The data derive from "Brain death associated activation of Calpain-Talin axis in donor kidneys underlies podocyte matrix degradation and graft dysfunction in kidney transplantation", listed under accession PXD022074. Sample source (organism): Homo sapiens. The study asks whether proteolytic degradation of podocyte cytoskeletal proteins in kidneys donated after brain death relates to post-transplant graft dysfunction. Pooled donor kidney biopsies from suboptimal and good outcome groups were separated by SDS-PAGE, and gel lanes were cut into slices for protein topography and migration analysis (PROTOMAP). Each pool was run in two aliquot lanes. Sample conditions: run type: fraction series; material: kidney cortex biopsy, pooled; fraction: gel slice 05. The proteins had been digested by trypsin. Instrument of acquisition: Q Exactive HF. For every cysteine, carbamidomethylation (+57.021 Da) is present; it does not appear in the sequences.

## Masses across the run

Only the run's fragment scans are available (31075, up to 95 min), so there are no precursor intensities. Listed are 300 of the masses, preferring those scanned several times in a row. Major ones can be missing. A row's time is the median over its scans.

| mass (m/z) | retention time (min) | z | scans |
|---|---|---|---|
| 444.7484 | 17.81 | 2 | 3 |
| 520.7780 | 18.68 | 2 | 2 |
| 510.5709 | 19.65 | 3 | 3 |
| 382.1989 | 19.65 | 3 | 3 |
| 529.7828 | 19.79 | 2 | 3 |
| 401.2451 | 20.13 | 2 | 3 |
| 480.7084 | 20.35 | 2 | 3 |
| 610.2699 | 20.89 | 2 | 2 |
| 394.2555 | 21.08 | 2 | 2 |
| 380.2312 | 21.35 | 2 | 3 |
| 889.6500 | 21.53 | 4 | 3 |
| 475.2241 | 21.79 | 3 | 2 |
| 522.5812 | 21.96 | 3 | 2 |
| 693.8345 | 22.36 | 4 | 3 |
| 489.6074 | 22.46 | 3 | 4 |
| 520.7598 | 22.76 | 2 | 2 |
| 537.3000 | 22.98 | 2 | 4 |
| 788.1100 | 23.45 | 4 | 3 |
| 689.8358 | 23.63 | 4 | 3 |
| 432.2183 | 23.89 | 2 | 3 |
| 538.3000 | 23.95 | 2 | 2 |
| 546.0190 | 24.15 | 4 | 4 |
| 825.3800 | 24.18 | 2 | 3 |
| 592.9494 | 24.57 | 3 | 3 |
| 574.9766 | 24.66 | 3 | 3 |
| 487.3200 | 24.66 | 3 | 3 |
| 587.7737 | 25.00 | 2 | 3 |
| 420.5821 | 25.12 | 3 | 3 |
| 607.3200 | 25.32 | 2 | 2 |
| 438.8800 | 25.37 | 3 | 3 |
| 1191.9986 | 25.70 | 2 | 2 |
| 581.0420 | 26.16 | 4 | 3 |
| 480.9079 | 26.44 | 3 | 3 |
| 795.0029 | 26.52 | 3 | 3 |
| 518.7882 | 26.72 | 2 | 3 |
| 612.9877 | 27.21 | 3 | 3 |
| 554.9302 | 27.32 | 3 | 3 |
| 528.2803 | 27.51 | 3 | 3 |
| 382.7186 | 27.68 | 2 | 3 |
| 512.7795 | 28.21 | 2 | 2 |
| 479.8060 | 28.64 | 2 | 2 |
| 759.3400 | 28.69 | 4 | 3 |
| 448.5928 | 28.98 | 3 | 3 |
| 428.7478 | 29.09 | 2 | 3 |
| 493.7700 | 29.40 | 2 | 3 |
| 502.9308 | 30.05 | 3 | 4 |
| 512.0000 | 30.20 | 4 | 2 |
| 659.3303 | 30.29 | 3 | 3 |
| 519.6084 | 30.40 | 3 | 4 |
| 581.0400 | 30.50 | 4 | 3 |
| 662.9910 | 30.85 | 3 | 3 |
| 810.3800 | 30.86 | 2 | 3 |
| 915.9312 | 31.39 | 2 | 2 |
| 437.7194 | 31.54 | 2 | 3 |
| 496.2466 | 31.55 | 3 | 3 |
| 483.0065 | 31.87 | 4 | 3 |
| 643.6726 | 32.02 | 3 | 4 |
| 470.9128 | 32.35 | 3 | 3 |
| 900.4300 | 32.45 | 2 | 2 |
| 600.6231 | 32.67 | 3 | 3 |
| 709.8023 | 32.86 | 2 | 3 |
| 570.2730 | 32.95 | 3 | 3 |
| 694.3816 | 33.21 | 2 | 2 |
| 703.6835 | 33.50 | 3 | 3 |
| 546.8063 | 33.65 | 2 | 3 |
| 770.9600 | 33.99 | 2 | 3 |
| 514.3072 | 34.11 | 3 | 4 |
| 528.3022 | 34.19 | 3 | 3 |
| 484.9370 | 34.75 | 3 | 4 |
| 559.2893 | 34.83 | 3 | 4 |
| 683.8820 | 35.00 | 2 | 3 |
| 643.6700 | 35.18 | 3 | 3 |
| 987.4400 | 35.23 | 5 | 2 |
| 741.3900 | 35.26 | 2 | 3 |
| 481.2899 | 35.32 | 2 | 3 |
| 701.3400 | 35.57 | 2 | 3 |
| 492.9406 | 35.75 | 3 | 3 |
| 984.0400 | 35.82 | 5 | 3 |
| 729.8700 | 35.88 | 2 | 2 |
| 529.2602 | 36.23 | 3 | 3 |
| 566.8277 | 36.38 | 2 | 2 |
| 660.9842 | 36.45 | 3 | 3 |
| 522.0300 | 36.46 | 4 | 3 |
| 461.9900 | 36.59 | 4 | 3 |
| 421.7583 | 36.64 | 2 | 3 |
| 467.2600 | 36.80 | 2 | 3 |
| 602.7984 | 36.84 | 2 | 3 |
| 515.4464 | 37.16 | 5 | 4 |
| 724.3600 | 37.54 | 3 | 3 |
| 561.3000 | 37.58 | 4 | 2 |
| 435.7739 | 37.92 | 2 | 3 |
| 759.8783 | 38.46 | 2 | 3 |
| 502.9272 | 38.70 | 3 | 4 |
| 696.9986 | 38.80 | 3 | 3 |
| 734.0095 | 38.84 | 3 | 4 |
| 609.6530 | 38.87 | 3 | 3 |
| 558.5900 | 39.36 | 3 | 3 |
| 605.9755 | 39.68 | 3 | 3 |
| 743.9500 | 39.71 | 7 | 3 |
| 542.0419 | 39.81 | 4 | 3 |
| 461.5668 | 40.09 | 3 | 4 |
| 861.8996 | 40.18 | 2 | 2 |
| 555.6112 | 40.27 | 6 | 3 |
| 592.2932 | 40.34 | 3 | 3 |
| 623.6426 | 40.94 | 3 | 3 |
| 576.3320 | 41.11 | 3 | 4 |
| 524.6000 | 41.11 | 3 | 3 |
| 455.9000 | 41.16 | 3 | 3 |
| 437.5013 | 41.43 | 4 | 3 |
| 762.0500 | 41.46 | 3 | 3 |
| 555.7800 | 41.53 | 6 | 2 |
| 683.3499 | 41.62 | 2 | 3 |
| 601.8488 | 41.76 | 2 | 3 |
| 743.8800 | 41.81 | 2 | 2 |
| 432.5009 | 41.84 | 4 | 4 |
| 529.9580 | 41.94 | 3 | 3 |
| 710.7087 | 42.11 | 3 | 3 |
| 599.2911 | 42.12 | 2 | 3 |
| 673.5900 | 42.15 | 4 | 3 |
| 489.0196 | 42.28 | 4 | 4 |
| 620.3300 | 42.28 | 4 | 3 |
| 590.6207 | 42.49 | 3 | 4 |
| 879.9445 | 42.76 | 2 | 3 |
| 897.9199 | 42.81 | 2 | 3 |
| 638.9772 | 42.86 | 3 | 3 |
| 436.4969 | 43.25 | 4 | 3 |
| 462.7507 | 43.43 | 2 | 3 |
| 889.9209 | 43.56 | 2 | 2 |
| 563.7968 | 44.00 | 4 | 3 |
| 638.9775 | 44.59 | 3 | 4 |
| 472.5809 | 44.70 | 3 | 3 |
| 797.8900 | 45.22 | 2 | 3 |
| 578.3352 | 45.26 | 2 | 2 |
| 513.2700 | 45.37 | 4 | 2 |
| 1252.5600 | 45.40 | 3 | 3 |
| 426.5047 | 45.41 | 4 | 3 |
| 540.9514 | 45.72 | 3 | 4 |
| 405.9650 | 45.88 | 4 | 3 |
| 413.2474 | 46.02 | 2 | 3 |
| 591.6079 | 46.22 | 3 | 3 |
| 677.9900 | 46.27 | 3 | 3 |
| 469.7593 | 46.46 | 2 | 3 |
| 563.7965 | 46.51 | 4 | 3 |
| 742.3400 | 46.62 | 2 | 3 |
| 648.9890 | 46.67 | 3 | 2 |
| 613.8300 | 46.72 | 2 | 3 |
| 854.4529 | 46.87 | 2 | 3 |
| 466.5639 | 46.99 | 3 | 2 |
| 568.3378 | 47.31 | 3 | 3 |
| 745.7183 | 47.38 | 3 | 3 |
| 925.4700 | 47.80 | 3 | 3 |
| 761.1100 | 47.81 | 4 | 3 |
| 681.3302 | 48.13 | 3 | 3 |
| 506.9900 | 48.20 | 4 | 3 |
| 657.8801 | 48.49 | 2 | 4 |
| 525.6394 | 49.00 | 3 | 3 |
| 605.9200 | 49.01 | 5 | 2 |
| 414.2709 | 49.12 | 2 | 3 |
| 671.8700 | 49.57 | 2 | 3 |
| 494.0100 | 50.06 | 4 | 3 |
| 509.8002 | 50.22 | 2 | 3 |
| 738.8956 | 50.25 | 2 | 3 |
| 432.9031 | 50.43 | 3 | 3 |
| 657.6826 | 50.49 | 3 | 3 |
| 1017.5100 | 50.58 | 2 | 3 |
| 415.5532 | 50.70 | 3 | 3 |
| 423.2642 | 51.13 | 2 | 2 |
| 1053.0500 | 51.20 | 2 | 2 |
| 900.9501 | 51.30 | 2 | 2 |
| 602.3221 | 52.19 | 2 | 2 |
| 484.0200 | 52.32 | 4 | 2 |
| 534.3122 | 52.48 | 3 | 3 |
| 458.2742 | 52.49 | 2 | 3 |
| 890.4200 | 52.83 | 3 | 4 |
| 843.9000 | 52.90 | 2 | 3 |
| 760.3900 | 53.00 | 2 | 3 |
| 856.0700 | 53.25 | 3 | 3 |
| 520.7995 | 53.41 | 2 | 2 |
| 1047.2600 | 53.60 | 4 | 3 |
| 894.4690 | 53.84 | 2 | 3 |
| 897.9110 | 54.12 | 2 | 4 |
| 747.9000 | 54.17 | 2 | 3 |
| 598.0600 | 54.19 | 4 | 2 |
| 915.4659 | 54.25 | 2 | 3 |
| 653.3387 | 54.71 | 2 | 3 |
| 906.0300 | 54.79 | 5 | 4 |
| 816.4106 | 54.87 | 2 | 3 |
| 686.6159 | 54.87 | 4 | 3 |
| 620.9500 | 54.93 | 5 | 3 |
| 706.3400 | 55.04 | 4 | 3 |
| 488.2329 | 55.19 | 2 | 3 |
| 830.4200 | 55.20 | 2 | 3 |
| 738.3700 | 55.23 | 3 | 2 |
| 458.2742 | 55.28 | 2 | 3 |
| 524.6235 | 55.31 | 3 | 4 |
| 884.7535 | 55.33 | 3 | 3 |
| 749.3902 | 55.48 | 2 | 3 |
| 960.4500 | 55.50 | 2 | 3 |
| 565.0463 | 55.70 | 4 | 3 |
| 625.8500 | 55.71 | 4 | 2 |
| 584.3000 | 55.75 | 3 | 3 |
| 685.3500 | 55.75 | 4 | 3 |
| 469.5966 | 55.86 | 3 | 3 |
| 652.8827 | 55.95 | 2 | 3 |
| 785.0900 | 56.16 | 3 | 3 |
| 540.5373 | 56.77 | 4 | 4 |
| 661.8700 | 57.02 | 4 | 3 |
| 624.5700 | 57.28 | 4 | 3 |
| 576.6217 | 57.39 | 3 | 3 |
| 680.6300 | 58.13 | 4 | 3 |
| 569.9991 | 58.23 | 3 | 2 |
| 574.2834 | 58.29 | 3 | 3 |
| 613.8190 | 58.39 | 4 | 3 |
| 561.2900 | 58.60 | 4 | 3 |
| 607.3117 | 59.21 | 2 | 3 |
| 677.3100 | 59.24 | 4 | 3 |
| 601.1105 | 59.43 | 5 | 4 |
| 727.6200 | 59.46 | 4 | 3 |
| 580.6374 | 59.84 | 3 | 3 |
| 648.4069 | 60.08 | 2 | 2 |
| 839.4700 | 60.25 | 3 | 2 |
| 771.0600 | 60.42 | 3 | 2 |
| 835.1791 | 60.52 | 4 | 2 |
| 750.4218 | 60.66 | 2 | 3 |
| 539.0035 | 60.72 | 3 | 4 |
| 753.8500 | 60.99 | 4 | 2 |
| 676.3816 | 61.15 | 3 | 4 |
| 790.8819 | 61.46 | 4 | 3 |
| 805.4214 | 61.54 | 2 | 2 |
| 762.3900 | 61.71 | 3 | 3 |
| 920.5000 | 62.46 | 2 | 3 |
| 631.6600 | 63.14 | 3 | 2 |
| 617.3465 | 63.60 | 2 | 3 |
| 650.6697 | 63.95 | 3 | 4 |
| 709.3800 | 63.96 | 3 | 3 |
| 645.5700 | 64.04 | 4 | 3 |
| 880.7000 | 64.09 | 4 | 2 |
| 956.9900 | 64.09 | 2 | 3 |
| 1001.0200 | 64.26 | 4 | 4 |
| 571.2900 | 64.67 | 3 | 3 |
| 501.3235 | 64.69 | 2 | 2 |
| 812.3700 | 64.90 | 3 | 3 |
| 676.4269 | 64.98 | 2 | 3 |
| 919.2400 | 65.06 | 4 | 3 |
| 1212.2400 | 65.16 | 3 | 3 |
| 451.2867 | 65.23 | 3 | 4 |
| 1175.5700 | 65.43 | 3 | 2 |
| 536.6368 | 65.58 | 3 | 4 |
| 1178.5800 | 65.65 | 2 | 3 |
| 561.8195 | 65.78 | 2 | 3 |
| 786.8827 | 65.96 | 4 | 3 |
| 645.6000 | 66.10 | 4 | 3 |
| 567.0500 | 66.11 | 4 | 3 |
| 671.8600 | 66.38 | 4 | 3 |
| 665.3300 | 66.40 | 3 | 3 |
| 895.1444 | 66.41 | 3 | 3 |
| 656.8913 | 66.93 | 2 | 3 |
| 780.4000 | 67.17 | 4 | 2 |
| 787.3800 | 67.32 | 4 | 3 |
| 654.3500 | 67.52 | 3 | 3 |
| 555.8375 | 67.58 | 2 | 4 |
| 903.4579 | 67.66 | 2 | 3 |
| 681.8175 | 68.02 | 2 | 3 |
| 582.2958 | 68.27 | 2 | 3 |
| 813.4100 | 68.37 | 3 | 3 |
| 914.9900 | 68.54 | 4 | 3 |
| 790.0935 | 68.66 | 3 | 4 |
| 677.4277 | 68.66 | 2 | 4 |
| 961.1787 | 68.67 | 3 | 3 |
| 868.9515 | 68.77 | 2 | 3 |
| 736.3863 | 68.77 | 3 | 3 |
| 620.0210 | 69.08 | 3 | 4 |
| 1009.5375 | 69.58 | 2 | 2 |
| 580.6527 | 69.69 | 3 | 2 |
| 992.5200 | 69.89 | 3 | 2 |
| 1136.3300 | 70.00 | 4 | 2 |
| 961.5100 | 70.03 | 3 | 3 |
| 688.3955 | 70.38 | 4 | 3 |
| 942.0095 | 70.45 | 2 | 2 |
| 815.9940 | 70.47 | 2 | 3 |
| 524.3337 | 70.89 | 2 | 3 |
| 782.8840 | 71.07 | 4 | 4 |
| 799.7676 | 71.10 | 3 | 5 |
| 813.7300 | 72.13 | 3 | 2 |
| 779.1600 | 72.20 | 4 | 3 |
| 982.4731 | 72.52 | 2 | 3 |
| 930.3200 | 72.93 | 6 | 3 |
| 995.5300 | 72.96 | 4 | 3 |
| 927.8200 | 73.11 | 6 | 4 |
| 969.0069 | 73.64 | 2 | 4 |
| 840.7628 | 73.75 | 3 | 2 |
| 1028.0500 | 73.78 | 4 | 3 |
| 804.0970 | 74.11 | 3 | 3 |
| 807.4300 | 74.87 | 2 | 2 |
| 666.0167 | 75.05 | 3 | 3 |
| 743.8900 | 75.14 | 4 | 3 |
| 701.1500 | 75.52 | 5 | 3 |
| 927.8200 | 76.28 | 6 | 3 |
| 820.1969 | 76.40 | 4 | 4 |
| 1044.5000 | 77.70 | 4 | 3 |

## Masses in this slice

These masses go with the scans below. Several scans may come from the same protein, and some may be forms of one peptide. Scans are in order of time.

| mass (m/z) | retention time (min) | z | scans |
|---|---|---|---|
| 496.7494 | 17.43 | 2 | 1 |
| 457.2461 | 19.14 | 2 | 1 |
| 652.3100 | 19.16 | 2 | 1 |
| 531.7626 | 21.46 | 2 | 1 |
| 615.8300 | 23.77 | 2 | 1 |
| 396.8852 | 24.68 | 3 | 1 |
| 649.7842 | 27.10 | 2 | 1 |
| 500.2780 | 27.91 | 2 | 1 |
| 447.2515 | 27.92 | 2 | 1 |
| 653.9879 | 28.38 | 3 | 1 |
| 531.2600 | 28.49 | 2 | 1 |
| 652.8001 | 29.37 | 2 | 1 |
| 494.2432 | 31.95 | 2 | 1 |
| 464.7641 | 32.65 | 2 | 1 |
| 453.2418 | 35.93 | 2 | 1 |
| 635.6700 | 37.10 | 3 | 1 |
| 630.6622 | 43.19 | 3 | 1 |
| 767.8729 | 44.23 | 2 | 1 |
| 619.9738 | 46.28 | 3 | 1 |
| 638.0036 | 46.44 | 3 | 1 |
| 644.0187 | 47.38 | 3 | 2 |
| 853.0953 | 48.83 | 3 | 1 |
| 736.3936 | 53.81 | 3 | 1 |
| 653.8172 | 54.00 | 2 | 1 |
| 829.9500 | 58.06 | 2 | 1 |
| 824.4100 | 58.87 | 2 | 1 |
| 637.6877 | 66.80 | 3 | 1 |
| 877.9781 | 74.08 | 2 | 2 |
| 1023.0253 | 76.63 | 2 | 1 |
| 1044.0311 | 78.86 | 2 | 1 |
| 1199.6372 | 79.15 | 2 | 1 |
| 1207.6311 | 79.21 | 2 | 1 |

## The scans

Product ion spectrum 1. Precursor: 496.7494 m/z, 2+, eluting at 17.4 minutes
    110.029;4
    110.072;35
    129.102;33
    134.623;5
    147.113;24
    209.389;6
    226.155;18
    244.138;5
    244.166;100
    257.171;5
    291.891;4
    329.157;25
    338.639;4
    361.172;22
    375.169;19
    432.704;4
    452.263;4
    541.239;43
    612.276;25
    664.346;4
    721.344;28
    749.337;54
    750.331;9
Fragment matches:
147.113  y_1 +K
244.166  y_2 +P
452.263  y_4 +AH
664.346  y_6 +PD
329.157  b_3 +GRD
541.239  b_5 +PD
612.276  b_6 +A
749.337  b_7 +H
375.169  b_7++
129.102  y_1-H2O
226.155  y_2-H2O
721.344  a_7
110.072  immonium H
First choice: GRDPDAHPK (prob. 0.99)

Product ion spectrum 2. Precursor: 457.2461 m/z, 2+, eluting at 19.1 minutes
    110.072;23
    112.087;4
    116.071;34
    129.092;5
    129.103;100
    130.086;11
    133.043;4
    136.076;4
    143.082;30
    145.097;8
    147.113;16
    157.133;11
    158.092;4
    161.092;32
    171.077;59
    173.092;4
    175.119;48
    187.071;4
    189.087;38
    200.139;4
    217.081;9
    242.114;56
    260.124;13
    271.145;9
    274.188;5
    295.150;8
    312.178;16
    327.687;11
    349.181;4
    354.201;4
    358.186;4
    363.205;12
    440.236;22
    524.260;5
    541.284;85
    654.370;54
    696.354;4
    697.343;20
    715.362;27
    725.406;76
Fragment matches:
175.119  y_1 +R
312.178  y_2 +H
440.236  y_3 +Q
541.284  y_4 +T
271.145  y_4++
654.370  y_5 +L
327.687  y_5++
725.406  y_6 +A
363.205  y_6++
189.087  b_2 +ST
260.124  b_3 +A
158.092  y_1-NH3
295.150  y_2-NH3
524.260  y_4-NH3
354.201  y_6-H2O++
171.077  b_2-H2O
242.114  b_3-H2O
161.092  a_2
145.097  int TA-CO
173.092  int TA
110.072  immonium H
112.087  immonium R-NH3
First choice: STALTQHR (prob. 0.99)

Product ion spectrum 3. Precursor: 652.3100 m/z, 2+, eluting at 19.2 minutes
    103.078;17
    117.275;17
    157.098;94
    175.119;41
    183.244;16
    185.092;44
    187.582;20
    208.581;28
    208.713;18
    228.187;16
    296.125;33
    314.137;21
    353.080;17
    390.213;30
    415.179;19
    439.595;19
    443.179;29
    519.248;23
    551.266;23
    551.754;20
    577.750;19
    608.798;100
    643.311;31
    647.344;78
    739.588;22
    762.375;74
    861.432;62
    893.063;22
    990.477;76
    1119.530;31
Fragment matches:
175.119  y_1 +R
390.213  y_3 +SQ
519.248  y_4 +E
647.344  y_5 +K
762.375  y_6 +D
861.432  y_7 +V
990.477  y_8 +E
1119.530  y_9 +E
608.798  y_10++ +P
185.092  b_2 +SP
314.137  b_3 +E
443.179  b_4 +E
551.266  y_9-H2O++
551.754  y_9-NH3++
296.125  b_3-H2O
157.098  a_2
643.311  precursor-H2O++
First choice: SPEEVDKESQR (prob. 0.99)

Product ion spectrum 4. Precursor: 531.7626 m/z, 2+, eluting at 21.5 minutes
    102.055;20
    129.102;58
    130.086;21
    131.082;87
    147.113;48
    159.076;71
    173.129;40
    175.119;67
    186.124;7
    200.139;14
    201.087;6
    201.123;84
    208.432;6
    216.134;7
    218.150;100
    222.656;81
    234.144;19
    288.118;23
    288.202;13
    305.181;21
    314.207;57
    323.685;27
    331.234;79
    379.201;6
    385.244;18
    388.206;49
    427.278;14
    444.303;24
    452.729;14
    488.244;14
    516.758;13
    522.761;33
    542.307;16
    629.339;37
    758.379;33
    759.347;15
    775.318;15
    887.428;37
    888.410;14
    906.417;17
Fragment matches:
175.119  y_1 +R
288.202  y_2 +L
444.303  y_3 +R
323.685  y_5++ +SD
388.206  y_6++ +E
452.729  y_7++ +E
488.244  y_8++ +A
159.076  b_2 +SA
288.118  b_3 +E
775.318  b_7
888.410  b_8 +L
427.278  y_3-NH3
542.307  y_4-NH3
629.339  y_5-NH3
758.379  y_6-NH3
379.201  y_6-H2O++
887.428  y_7-NH3
131.082  a_2
522.761  precursor-H2O++
201.087  int AE
102.055  immonium E
First choice: SAEESDRLR (prob. 0.99)

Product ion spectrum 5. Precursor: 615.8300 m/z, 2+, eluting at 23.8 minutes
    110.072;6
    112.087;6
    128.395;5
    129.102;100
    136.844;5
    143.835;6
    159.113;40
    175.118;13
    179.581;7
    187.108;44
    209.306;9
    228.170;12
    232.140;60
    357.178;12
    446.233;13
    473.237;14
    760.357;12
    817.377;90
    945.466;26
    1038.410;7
Fragment matches:
175.118  y_1 +R
232.140  y_2 +G
446.233  y_4 +VD
760.357  y_8
817.377  y_9 +G
945.466  y_10 +K
473.237  y_10++
187.108  b_2 +SV
159.113  a_2
228.170  int VK
357.178  int AADV
112.087  immonium R-NH3
First choice: SVVKGGAADVDGR (prob. 0.90)

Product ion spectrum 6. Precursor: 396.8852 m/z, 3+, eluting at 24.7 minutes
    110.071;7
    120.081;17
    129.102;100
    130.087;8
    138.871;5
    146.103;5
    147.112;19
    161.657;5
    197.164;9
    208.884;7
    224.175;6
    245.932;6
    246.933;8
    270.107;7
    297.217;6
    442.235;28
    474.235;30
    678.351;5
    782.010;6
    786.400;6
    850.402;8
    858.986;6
Fragment matches:
147.112  y_1 +K
678.351  y_5
850.402  y_7 +GD
474.235  y_8++ +P
129.102  y_1-H2O
130.087  y_1-NH3
442.235  y_8-CH4SO++
224.175  b_2-H2O
270.107  int PGD
First choice: KLPGDDRLM(+15.99)K (prob. 0.90)

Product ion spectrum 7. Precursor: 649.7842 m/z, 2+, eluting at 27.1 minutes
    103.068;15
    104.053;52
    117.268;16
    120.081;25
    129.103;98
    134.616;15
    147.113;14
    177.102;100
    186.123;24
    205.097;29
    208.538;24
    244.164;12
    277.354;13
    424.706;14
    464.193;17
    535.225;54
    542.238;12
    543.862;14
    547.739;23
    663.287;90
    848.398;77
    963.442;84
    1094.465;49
Fragment matches:
464.193  y_3 +CER
535.225  y_4 +A
663.287  y_5 +Q
848.398  y_7 +GK
424.706  y_7++
963.442  y_8 +D
1094.465  y_9 +M
547.739  y_9++
205.097  b_2 +GF
177.102  a_2
186.123  int GK
104.053  immonium M
120.081  immonium F
First choice: GFMDGKQACER (prob. 0.99)

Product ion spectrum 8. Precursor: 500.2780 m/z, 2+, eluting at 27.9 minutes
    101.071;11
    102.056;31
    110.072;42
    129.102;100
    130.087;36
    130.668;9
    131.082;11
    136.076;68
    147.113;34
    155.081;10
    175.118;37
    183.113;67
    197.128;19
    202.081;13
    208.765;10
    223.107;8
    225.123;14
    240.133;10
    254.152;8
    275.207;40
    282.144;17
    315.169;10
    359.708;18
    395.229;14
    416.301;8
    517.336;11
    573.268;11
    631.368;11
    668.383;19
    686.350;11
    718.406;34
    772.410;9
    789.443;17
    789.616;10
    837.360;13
Fragment matches:
147.113  y_1 +K
275.207  y_2 +K
517.336  y_4 +LE
631.368  y_5 +N
718.406  y_6 +S
359.708  y_6++
789.443  y_7 +A
395.229  y_7++
282.144  b_3 +(-17.03)-QVA
129.102  y_1-H2O
130.087  y_1-NH3
772.410  y_7-NH3
183.113  a_2
254.152  a_3
202.081  int SN
101.071  immonium Q
102.056  immonium E
First choice: (-17.03)-QVASNLEKK (prob. 0.99)

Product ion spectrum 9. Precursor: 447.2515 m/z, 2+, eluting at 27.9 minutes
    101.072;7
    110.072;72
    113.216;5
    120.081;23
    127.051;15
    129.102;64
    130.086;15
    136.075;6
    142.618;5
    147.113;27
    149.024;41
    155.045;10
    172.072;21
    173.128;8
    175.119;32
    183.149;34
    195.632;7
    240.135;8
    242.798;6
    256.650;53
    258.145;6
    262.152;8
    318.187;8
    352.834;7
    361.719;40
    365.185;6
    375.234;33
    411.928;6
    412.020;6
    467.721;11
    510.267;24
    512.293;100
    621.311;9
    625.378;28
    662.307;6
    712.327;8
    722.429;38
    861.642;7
Fragment matches:
175.119  y_1 +R
262.152  y_2 +S
375.234  y_3 +L
512.293  y_4 +H
256.650  y_4++
625.378  y_5 +L
722.429  y_6 +P
361.719  y_6++
172.072  b_2 +GN
155.045  b_2-NH3
365.185  b_4-NH3
110.072  immonium H
First choice: GNPLHLSR (prob. 0.99)

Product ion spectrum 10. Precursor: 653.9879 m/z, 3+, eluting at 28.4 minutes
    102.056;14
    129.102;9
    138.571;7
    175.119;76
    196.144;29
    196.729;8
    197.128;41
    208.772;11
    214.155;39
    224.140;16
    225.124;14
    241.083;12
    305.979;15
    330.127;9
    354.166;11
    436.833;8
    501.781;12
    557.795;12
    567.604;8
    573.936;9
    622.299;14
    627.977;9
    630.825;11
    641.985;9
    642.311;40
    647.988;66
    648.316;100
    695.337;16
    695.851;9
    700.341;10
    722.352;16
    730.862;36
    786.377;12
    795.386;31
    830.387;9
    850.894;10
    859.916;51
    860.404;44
Fragment matches:
175.119  y_1 +R
501.781  y_9++
630.825  y_11++ +EE
695.337  y_12++ +E
730.862  y_13++ +A
795.386  y_14++ +E
859.916  y_15++ +E
557.795  y_10-NH3++
722.352  y_13-NH3++
786.377  y_14-H2O++
850.894  y_15-H2O++
224.140  b_2-H2O
225.124  b_2-NH3
354.166  b_3-NH3
214.155  a_2
647.988  precursor-H2O+++
648.316  precursor-NH3+++
330.127  int EEA
102.056  immonium E
First choice: QLEEAEEEATRANASRR (prob. 0.90)

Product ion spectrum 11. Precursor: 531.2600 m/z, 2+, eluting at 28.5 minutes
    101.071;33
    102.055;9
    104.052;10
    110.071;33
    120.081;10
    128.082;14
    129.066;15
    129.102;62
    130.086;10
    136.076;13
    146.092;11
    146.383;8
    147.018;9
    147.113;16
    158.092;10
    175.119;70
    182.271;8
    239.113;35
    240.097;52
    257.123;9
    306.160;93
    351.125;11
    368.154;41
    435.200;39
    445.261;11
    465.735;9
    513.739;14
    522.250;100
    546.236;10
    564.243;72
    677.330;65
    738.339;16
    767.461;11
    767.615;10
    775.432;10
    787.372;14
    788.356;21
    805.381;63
Fragment matches:
175.119  y_1 +R
306.160  y_2 +M
435.200  y_3 +E
564.243  y_4 +E
677.330  y_5 +L
805.381  y_6 +Q
257.123  b_2 +QQ
158.092  y_1-NH3
546.236  y_4-H2O
787.372  y_6-H2O
788.356  y_6-NH3
239.113  b_2-H2O
240.097  b_2-NH3
368.154  b_3-NH3
738.339  b_6-H2O
101.071  a_1
522.250  precursor-H2O++
102.055  immonium E
104.052  immonium M
First choice: QQQLEEMR (prob. 0.90)

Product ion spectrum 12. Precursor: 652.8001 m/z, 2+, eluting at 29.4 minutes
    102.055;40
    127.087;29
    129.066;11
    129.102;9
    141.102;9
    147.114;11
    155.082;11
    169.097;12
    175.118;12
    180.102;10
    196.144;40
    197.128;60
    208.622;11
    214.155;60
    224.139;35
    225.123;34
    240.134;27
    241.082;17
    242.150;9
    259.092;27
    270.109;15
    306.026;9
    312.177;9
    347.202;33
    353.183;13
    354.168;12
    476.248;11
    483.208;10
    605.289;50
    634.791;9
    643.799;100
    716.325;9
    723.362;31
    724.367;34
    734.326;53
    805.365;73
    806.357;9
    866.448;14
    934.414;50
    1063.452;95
Fragment matches:
175.118  y_1 +R
347.202  y_3 +AT
476.248  y_4 +E
605.289  y_5 +E
734.326  y_6 +E
805.365  y_7 +A
934.414  y_8 +E
1063.452  y_9 +E
242.150  b_2 +QL
716.325  y_6-H2O
224.139  b_2-H2O
225.123  b_2-NH3
353.183  b_3-H2O
354.168  b_3-NH3
483.208  b_4-NH3
214.155  a_2
643.799  precursor-H2O++
241.082  int EE-H2O
259.092  int EE
102.055  immonium E
First choice: QLEEAEEEATR (prob. 0.99)

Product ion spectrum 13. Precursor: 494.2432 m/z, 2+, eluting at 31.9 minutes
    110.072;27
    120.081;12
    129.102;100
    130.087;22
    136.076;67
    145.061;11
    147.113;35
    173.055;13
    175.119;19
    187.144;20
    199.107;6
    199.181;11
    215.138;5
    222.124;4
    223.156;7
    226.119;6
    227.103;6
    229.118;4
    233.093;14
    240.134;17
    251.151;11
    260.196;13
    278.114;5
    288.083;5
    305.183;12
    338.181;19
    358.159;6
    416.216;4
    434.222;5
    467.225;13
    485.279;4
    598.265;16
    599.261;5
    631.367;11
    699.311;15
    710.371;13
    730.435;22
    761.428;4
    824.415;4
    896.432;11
Fragment matches:
147.113  y_1 +K
305.183  y_3 +GT
434.222  y_4 +E
710.371  y_6 +YI
824.415  y_7 +N
278.114  b_2 +YN
129.102  y_1-H2O
130.087  y_1-NH3
416.216  y_4-H2O
136.076  immonium Y
First choice: YNYIEGTK (prob. 0.99)

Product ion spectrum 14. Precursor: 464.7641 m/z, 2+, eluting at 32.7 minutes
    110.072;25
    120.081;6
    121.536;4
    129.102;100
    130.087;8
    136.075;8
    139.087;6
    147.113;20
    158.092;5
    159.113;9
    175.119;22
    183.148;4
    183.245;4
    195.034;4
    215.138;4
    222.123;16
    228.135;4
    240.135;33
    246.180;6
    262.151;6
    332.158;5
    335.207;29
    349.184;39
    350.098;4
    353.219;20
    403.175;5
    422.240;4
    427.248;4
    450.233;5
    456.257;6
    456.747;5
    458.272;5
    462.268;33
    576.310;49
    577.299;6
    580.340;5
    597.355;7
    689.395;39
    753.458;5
Fragment matches:
175.119  y_1 +R
262.151  y_2 +S
349.184  y_3 +S
462.268  y_4 +L
576.310  y_5 +N
689.395  y_6 +L
240.135  b_2 +(-17.03)-QK
353.219  b_3 +L
580.340  b_5 +NL
158.092  y_1-NH3
332.158  y_3-NH3
222.123  b_2-H2O
335.207  b_3-H2O
450.233  b_4-NH3
228.135  int LN
First choice: (-17.03)-QKLNLSSR (prob. 0.99)

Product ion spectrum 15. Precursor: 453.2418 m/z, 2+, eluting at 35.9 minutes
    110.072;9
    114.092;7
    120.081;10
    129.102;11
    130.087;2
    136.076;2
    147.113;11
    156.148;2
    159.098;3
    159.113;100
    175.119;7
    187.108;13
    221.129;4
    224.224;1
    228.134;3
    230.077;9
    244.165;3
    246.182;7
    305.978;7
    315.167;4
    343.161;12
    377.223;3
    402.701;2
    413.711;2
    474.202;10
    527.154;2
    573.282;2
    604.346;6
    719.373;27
Fragment matches:
147.113  y_1 +K
246.182  y_2 +V
377.223  y_3 +M
604.346  y_6 +GGL
719.373  y_7 +D
187.108  b_2 +SV
129.102  y_1-H2O
130.087  y_1-NH3
159.113  a_2
228.134  int GGL
230.077  int DGG
343.161  int DGGL
First choice: SVDGGLMVK (prob. 0.99)

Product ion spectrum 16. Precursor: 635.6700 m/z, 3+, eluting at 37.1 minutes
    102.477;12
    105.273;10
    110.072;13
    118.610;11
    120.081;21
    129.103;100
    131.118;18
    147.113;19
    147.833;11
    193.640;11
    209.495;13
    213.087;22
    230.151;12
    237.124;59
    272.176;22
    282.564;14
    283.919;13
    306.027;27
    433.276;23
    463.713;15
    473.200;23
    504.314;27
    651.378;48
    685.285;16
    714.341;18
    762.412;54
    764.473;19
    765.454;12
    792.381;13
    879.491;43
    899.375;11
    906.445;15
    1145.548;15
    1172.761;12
Fragment matches:
147.113  y_1 +K
433.276  y_4 +GTK
504.314  y_5 +A
651.378  y_6 +F
879.491  y_8 +DL
714.341  b_6
463.713  b_8++ +PD
129.103  y_1-H2O
473.200  int KDND
120.081  immonium F
First choice: LQKDNDPDVDLFAGTKK as its M+1 isotope (prob. 0.99)

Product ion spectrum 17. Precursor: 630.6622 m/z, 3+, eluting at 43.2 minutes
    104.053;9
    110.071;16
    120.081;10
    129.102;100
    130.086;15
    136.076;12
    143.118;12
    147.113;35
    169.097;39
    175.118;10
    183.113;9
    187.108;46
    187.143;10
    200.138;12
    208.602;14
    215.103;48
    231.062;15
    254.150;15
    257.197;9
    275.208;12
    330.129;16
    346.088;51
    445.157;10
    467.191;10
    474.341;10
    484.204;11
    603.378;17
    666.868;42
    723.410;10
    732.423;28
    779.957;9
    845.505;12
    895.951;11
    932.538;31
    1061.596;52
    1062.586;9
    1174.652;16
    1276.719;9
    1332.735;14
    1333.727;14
Fragment matches:
147.113  y_1 +K
275.208  y_2 +K
474.341  y_4 +AK
603.378  y_5 +E
732.423  y_6 +E
845.505  y_7 +L
932.538  y_8 +S
1061.596  y_9 +E
1174.652  y_10 +I
1332.735  y_12 +GT
666.868  y_12++
723.410  y_13++ +L
895.951  y_16++ +DDD
215.103  b_2 +VD
330.129  b_3 +D
445.157  b_4 +D
129.102  y_1-H2O
130.086  y_1-NH3
257.197  y_2-H2O
187.108  a_2
200.138  int AK
231.062  int DD
346.088  int DDD
1333.727  y_12 iso1
First choice: VDDDLGTIESLEEAKKK (prob. 0.99)

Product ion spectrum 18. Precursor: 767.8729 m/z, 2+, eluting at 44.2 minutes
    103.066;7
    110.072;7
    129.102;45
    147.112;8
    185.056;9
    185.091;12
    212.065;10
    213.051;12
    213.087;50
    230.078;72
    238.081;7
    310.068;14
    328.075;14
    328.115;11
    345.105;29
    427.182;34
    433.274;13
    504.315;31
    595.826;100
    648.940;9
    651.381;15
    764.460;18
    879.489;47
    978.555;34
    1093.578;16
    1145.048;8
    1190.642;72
Fragment matches:
147.112  y_1 +K
433.274  y_4 +GTK
504.315  y_5 +A
651.381  y_6 +F
764.460  y_7 +L
879.489  y_8 +D
978.555  y_9 +V
1093.578  y_10 +D
1190.642  y_11 +P
595.826  y_11++
230.078  b_2 +DN
345.105  b_3 +D
129.102  y_1-H2O
212.065  b_2-H2O
213.051  b_2-NH3
328.075  b_3-NH3
185.091  int DP-CO
213.087  int DP
328.115  int DPD
427.182  int DPDV
First choice: DNDPDVDLFAGTKK (prob. 0.99)

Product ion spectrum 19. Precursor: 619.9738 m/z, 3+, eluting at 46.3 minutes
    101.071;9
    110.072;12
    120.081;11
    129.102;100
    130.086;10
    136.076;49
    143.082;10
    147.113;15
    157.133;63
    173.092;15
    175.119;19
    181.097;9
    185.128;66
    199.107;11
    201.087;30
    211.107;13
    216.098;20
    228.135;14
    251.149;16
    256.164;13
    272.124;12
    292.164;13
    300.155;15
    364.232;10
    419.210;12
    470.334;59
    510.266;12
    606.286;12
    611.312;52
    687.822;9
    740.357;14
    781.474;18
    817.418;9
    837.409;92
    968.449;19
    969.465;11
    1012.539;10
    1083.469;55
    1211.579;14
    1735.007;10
Fragment matches:
175.119  y_1 +R
510.266  y_4 +SFT
611.312  y_5 +T
740.357  y_6 +E
837.409  y_7 +P
419.210  y_7++
968.449  y_8 +M
1083.469  y_9 +D
1211.579  y_10 +K
606.286  y_10++
687.822  y_11++ +Y
185.128  b_2 +LA
256.164  b_3 +A
157.133  a_2
143.082  int AA
173.092  int AE-CO
201.087  int AE
272.124  int AAE
292.164  int YK
300.155  int AEV
120.081  immonium F
136.076  immonium Y
First choice: LAAEVYKDMPETSFTR (prob. 0.99)

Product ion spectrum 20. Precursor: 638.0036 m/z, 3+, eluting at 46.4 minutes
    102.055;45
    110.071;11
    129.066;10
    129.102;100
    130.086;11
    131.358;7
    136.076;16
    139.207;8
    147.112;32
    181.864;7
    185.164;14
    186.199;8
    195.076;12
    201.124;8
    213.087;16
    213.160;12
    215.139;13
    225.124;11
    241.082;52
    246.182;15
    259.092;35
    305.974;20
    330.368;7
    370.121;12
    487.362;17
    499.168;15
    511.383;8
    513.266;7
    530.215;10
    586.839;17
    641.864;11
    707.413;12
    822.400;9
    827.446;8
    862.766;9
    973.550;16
Fragment matches:
147.112  y_1 +K
246.182  y_2 +V
487.362  y_4 +LK
973.550  y_8
586.839  y_10++ +AK
707.413  y_12++ +LQ
241.082  b_2 +(-17.03)-QE
370.121  b_3 +E
499.168  b_4 +E
129.102  y_1-H2O
130.086  y_1-NH3
641.864  y_11-H2O++
827.446  y_14-H2O++
213.087  a_2
102.055  immonium E
First choice: (-17.03)-QEEELQAKDEELLKVK (prob. 0.99)

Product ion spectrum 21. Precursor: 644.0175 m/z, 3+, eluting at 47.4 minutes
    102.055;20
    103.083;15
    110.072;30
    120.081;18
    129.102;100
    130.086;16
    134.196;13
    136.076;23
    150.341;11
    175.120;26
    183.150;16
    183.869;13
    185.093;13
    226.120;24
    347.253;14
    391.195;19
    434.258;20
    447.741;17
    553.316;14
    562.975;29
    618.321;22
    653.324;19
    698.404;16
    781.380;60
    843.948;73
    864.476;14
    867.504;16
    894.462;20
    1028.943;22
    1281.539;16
Fragment matches:
175.120  y_1 +R
618.321  y_5
781.380  y_6 +Y
391.195  y_6++
894.462  y_7 +L
447.741  y_7++
843.948  y_15++
562.975  y_15+++
226.120  b_2-H2O
102.055  immonium E
136.076  immonium Y
First choice: DKPPLTDIGVLYEGKER (prob. 0.90)

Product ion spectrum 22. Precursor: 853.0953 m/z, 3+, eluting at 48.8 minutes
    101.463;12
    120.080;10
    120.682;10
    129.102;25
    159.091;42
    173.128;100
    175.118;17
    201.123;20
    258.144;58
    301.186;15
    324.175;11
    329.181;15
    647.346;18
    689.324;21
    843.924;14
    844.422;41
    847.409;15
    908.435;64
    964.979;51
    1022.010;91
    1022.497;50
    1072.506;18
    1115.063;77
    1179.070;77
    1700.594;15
Fragment matches:
175.118  y_1 +R
647.346  y_5
324.175  y_5++
843.924  y_14++
908.435  y_15++ +E
964.979  y_16++ +L
1022.010  y_17++ +N
1115.063  y_18++ +W
1179.070  y_20++ +GA
201.123  b_2 +SL
258.144  b_3 +G
329.181  b_4 +A
844.422  y_7-NH3
173.128  a_2
301.186  a_4
847.409  precursor-NH3+++
159.091  immonium W
First choice: SLGAWNLENLRSPEEVDKESQR (prob. 0.90)

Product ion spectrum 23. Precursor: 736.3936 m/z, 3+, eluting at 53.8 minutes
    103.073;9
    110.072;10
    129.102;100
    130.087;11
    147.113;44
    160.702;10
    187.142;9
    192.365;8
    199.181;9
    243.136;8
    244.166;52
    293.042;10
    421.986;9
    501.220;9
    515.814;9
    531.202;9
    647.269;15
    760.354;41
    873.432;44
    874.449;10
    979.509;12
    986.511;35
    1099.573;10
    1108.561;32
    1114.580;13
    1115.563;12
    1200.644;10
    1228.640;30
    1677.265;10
Fragment matches:
147.113  y_1 +K
979.509  y_8
1108.561  y_9 +E
647.269  b_5
760.354  b_6 +I
873.432  b_7 +L
986.511  b_8 +L
1228.640  b_10 +LE
129.102  y_1-H2O
130.087  y_1-NH3
1200.644  a_10
501.220  int EEEI
First choice: KMEEEILLLEDQNSKFIK (prob. 0.90)

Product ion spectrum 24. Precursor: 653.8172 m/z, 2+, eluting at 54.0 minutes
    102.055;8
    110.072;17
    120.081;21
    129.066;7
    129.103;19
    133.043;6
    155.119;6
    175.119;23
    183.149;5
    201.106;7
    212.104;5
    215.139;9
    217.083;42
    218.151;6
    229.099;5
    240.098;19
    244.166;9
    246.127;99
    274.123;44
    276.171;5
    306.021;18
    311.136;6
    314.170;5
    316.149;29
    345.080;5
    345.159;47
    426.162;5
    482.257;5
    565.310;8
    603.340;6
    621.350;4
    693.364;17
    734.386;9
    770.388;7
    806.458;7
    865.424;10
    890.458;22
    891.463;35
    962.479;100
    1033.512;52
Fragment matches:
175.119  y_1 +R
603.340  y_5
734.386  y_6 +M
865.424  y_7 +M
962.479  y_8 +P
1033.512  y_9 +A
274.123  b_2 +CL
345.159  b_3 +A
133.043  a_1
246.127  a_2
201.106  int PM-CO
217.083  int SE
229.099  int PM
316.149  int SEV
102.055  immonium E
First choice: CLAPMMSEVIR (prob. 0.99)

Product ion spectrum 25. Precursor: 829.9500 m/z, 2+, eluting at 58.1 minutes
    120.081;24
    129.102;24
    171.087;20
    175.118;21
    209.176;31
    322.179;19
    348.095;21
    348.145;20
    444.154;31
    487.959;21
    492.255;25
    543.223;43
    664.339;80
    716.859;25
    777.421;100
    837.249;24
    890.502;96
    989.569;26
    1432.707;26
Fragment matches:
175.118  y_1 +R
492.255  y_4 +PYG
664.339  y_6 +AT
777.421  y_7 +L
890.502  y_8 +I
989.569  y_9 +V
1432.707  y_13
716.859  y_13++
444.154  int PGCE
543.223  int PGCEV
First choice: LIPGCEVILATPYGR (prob. 0.99)

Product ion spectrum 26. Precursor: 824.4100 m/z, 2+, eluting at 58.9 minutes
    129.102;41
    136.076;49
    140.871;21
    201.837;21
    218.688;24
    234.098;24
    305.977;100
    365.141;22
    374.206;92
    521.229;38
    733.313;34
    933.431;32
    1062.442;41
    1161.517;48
Fragment matches:
521.229  y_5
733.313  y_7 +PD
933.431  y_9 +LS
1161.517  y_11 +VE
374.206  b_3 +LPY
136.076  immonium Y
First choice: LPYLVELSPDGSDSR (prob. 0.90)

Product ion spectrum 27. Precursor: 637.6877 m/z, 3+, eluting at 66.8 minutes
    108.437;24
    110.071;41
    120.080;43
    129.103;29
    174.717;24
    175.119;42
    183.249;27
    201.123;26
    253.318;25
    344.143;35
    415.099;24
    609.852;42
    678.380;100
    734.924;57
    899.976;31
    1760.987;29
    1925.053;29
Fragment matches:
175.119  y_1 +R
609.852  y_11++
678.380  y_12++ +H
734.924  y_13++ +L
344.143  b_3 +IDD
201.123  a_2
110.071  immonium H
First choice: IDDVLHTLTGAMSLLRR (prob. 0.90)

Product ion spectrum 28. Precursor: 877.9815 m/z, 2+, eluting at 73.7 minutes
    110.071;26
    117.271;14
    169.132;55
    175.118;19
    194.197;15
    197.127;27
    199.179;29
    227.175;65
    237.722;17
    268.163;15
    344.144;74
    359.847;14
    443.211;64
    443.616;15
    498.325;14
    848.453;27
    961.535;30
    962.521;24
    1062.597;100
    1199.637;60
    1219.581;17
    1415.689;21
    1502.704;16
Fragment matches:
175.118  y_1 +R
848.453  y_8
961.535  y_9 +L
1062.597  y_10 +T
1199.637  y_11 +H
344.144  b_3 +IDD
443.211  b_4 +V
199.179  int LL-CO
227.175  int LL
110.071  immonium H
First choice: IDDVLHTLTGAMSLLR (prob. 0.90)

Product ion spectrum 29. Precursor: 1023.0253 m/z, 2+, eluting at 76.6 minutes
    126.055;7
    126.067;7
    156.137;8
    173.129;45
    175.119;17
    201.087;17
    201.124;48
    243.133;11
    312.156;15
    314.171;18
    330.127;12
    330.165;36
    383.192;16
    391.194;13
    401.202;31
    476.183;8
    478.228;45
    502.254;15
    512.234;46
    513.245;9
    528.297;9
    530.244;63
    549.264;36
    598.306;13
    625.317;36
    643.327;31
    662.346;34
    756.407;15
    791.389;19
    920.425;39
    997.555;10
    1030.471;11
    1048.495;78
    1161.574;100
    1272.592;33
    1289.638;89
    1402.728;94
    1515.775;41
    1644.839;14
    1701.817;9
Fragment matches:
175.119  y_1 +R
391.194  y_3 +SE
478.228  y_4 +S
549.264  y_5 +A
662.346  y_6 +L
791.389  y_7 +E
920.425  y_8 +E
1048.495  y_9 +Q
1161.574  y_10 +L
1289.638  y_11 +Q
1402.728  y_12 +L
1644.839  y_14 +EI
201.124  b_2 +SL
330.165  b_3 +E
401.202  b_4 +A
530.244  b_5 +E
643.327  b_6 +I
756.407  b_7 +L
997.555  b_9 +QL
1030.471  y_9-H2O
1272.592  y_11-NH3
312.156  b_3-H2O
383.192  b_4-H2O
512.234  b_5-H2O
625.317  b_6-H2O
173.129  a_2
201.087  int EA
243.133  int LE
314.171  int LEA
330.127  int EAE
First choice: SLEAEILQLQEELASSER (prob. 0.99)

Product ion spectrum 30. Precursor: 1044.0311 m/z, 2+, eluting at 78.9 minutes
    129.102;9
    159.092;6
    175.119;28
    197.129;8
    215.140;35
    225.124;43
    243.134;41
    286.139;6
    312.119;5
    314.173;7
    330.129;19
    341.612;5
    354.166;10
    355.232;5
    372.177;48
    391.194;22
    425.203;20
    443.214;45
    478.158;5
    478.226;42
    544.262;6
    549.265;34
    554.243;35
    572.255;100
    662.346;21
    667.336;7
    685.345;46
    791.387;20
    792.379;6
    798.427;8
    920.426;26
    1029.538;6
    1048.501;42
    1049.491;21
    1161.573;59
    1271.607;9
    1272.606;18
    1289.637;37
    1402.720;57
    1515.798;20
Relative to scan 29, this peptide measures about 42.01 Da heavier. Recurring here: scan 29's y_5, y_6, y_7, y_8, y_9, y_10, y_11 and y_12. Shifted by that mass: scan 29's b_2 to 243.134, b_3 to 372.177, b_4 to 443.214, b_5 to 572.255, b_6 to 685.345.
Fragment matches:
175.119  y_1 +R
391.194  y_3 +SE
478.226  y_4 +S
549.265  y_5 +A
662.346  y_6 +L
791.387  y_7 +E
920.426  y_8 +E
1048.501  y_9 +Q
1161.573  y_10 +L
1289.637  y_11 +Q
1402.720  y_12 +L
1515.798  y_13 +I
243.134  b_2 +(+42.01)-SL
372.177  b_3 +E
443.214  b_4 +A
572.255  b_5 +E
685.345  b_6 +I
798.427  b_7 +L
1271.607  y_11-H2O
1272.606  y_11-NH3
225.124  b_2-H2O
354.166  b_3-H2O
425.203  b_4-H2O
554.243  b_5-H2O
667.336  b_6-H2O
215.140  a_2
544.262  a_5
312.119  int EAE-H2O
314.173  int LEA
330.129  int EAE
355.232  int ILQ
First choice: (+42.01)-SLEAEILQLQEELASSER (prob. 0.85)

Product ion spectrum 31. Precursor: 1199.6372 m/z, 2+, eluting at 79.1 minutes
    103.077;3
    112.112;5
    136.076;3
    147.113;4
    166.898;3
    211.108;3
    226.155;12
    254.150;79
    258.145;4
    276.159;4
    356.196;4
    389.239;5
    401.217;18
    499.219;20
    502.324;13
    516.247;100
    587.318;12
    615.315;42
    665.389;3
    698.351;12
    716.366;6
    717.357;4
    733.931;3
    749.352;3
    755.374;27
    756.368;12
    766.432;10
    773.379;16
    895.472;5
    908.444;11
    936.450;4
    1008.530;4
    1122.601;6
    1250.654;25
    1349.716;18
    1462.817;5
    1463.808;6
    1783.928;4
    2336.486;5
Fragment matches:
147.113  y_1 +K
276.159  y_2 +E
389.239  y_3 +L
502.324  y_4 +L
665.389  y_5 +Y
766.432  y_6 +T
895.472  y_7 +E
1122.601  y_9 +NI
1250.654  y_11 +GA
1349.716  y_12 +V
1462.817  y_13 +I
1783.928  y_16 +TGY
254.150  b_2 +(+26.02)-IN
401.217  b_3 +F
516.247  b_4 +D
615.315  b_5 +V
716.366  b_6 +T
773.379  b_7 +G
936.450  b_8 +Y
258.145  y_2-H2O
499.219  b_4-NH3
698.351  b_6-H2O
755.374  b_7-H2O
756.368  b_7-NH3
112.112  a_1
226.155  a_2
587.318  a_5
356.196  int GANI
136.076  immonium Y
1463.808  y_13 iso1
First choice: (+26.02)-INFDVTGYIVGANIETYLLEK (prob. 0.90)

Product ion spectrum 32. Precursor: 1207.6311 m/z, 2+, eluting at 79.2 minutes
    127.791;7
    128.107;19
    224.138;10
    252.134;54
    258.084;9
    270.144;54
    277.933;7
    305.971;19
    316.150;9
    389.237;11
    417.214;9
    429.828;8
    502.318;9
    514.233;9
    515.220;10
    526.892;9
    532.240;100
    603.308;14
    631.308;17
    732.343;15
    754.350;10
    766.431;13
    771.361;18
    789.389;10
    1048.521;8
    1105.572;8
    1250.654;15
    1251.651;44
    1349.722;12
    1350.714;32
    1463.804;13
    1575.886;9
Against scan 31, the neutral mass is about 15.99 Da heavier. The peaks in common include scan 31's y_3, y_4, y_6, y_11 and y_12. Shifted by that mass: that scan's b_2 to 270.144, b_3 to 417.214, b_4 to 532.240, b_5 to 631.308, b_6 to 732.343.
Fragment matches:
389.237  y_3 +LEK
502.318  y_4 +L
766.431  y_6 +TY
1250.654  y_11
1349.722  y_12 +V
270.144  b_2 +(+42.01)-IN
417.214  b_3 +F
532.240  b_4 +D
631.308  b_5 +V
732.343  b_6 +T
1105.572  y_9-NH3
252.134  b_2-H2O
514.233  b_4-H2O
515.220  b_4-NH3
771.361  b_7-H2O
128.107  a_1
603.308  a_5
316.150  int DVT
First choice: (+42.01)-INFDVTGYIVGANIETYLLEK (prob. 0.90)

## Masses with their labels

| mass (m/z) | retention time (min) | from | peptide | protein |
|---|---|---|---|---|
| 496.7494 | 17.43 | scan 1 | GRDPDAHPK | WASHC2A |
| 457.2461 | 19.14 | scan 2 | STALTQHR | UBR1 |
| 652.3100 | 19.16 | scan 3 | SPEEVDKESQR | NES |
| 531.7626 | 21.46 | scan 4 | SAEESDRLR | AFDN |
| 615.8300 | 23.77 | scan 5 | SVVKGGAADVDGR | AFDN |
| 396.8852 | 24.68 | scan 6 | KLPGDDRLM(+15.99)K | AFDN |
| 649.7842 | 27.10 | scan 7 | GFMDGKQACER | MYH10 |
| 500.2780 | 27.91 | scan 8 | (-17.03)-QVASNLEKK | MYH10 |
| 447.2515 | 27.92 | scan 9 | GNPLHLSR | UBR1 |
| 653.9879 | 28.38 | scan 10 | QLEEAEEEATRANASRR | MYH10 |
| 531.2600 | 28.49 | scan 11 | QQQLEEMR | AFDN |
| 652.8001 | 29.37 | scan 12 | QLEEAEEEATR | MYH10 |
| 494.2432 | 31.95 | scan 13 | YNYIEGTK | CNDP2 |
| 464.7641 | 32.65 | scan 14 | (-17.03)-QKLNLSSR | MYH10 |
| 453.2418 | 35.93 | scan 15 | SVDGGLMVK | AFDN |
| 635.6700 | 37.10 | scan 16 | LQKDNDPDVDLFAGTKK as its M+1 isotope | WASHC2A (or a close relative) |
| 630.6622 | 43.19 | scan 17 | VDDDLGTIESLEEAKKK | MYH10 |
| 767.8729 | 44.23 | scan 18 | DNDPDVDLFAGTKK | WASHC2A (or a close relative) |
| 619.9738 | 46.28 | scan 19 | LAAEVYKDMPETSFTR | AFDN |
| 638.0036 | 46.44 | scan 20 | (-17.03)-QEEELQAKDEELLKVK | MYH10 |
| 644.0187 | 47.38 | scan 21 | DKPPLTDIGVLYEGKER | DENND4C |
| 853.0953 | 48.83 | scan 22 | SLGAWNLENLRSPEEVDKESQR | NES |
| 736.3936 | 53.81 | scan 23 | KMEEEILLLEDQNSKFIK | MYH10 |
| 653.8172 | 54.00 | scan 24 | CLAPMMSEVIR | HADHA |
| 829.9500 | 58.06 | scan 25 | LIPGCEVILATPYGR | DENND4C |
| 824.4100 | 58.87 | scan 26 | LPYLVELSPDGSDSR | a variant or close relative of AFDN |
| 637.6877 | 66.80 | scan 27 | IDDVLHTLTGAMSLLRR | AFDN |
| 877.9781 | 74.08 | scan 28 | IDDVLHTLTGAMSLLR | AFDN |
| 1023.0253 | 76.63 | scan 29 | SLEAEILQLQEELASSER | MYH10 |
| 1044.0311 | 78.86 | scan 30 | (+42.01)-SLEAEILQLQEELASSER | MYH10 |
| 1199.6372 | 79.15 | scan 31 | (+26.02)-INFDVTGYIVGANIETYLLEK | MYH10 (or a close relative) |
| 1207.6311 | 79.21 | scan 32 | (+42.01)-INFDVTGYIVGANIETYLLEK | MYH10 (or a close relative) |

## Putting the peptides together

- Scans 1, 16 and 18: 3 peptides of WASH complex subunit 2A (WASHC2A, Q641Q2). These scans cover residues 827-835 and 851-867 of its 1341 residues. 2 of the peptides could also come from a close relative.
- Scans 2 and 9: 2 peptides of E3 ubiquitin-protein ligase UBR1 (UBR1, Q8IWV7). These scans cover residues 1123-1130 and 1705-1712 of its 1749 residues.
- Scans 3 and 22: 2 peptides of Nestin (NES, P48681). These scans cover residues 894-915 of its 1621 residues.
- Scans 4, 5, 6, 11, 15, 19, 26, 27 and 28: 9 peptides of Afadin (AFDN, P55196) or of its close relatives.
- Scans 7, 8, 10, 12, 14, 17, 20, 23, 29, 30, 31 and 32: 10 peptides of Myosin-10 (MYH10, P35580). These scans cover residues 248-268, 739-749, 850-865, 982-999, 1330-1337, 1380-1396, 1441-1449, 1684-1701 and 1885-1901 of its 1976 residues. 1 of the peptides could also come from a close relative.
- Scans 21 and 25: 2 peptides of DENN domain-containing protein 4C (DENND4C, Q5VZ89). These scans cover residues 94-125 of its 1909 residues.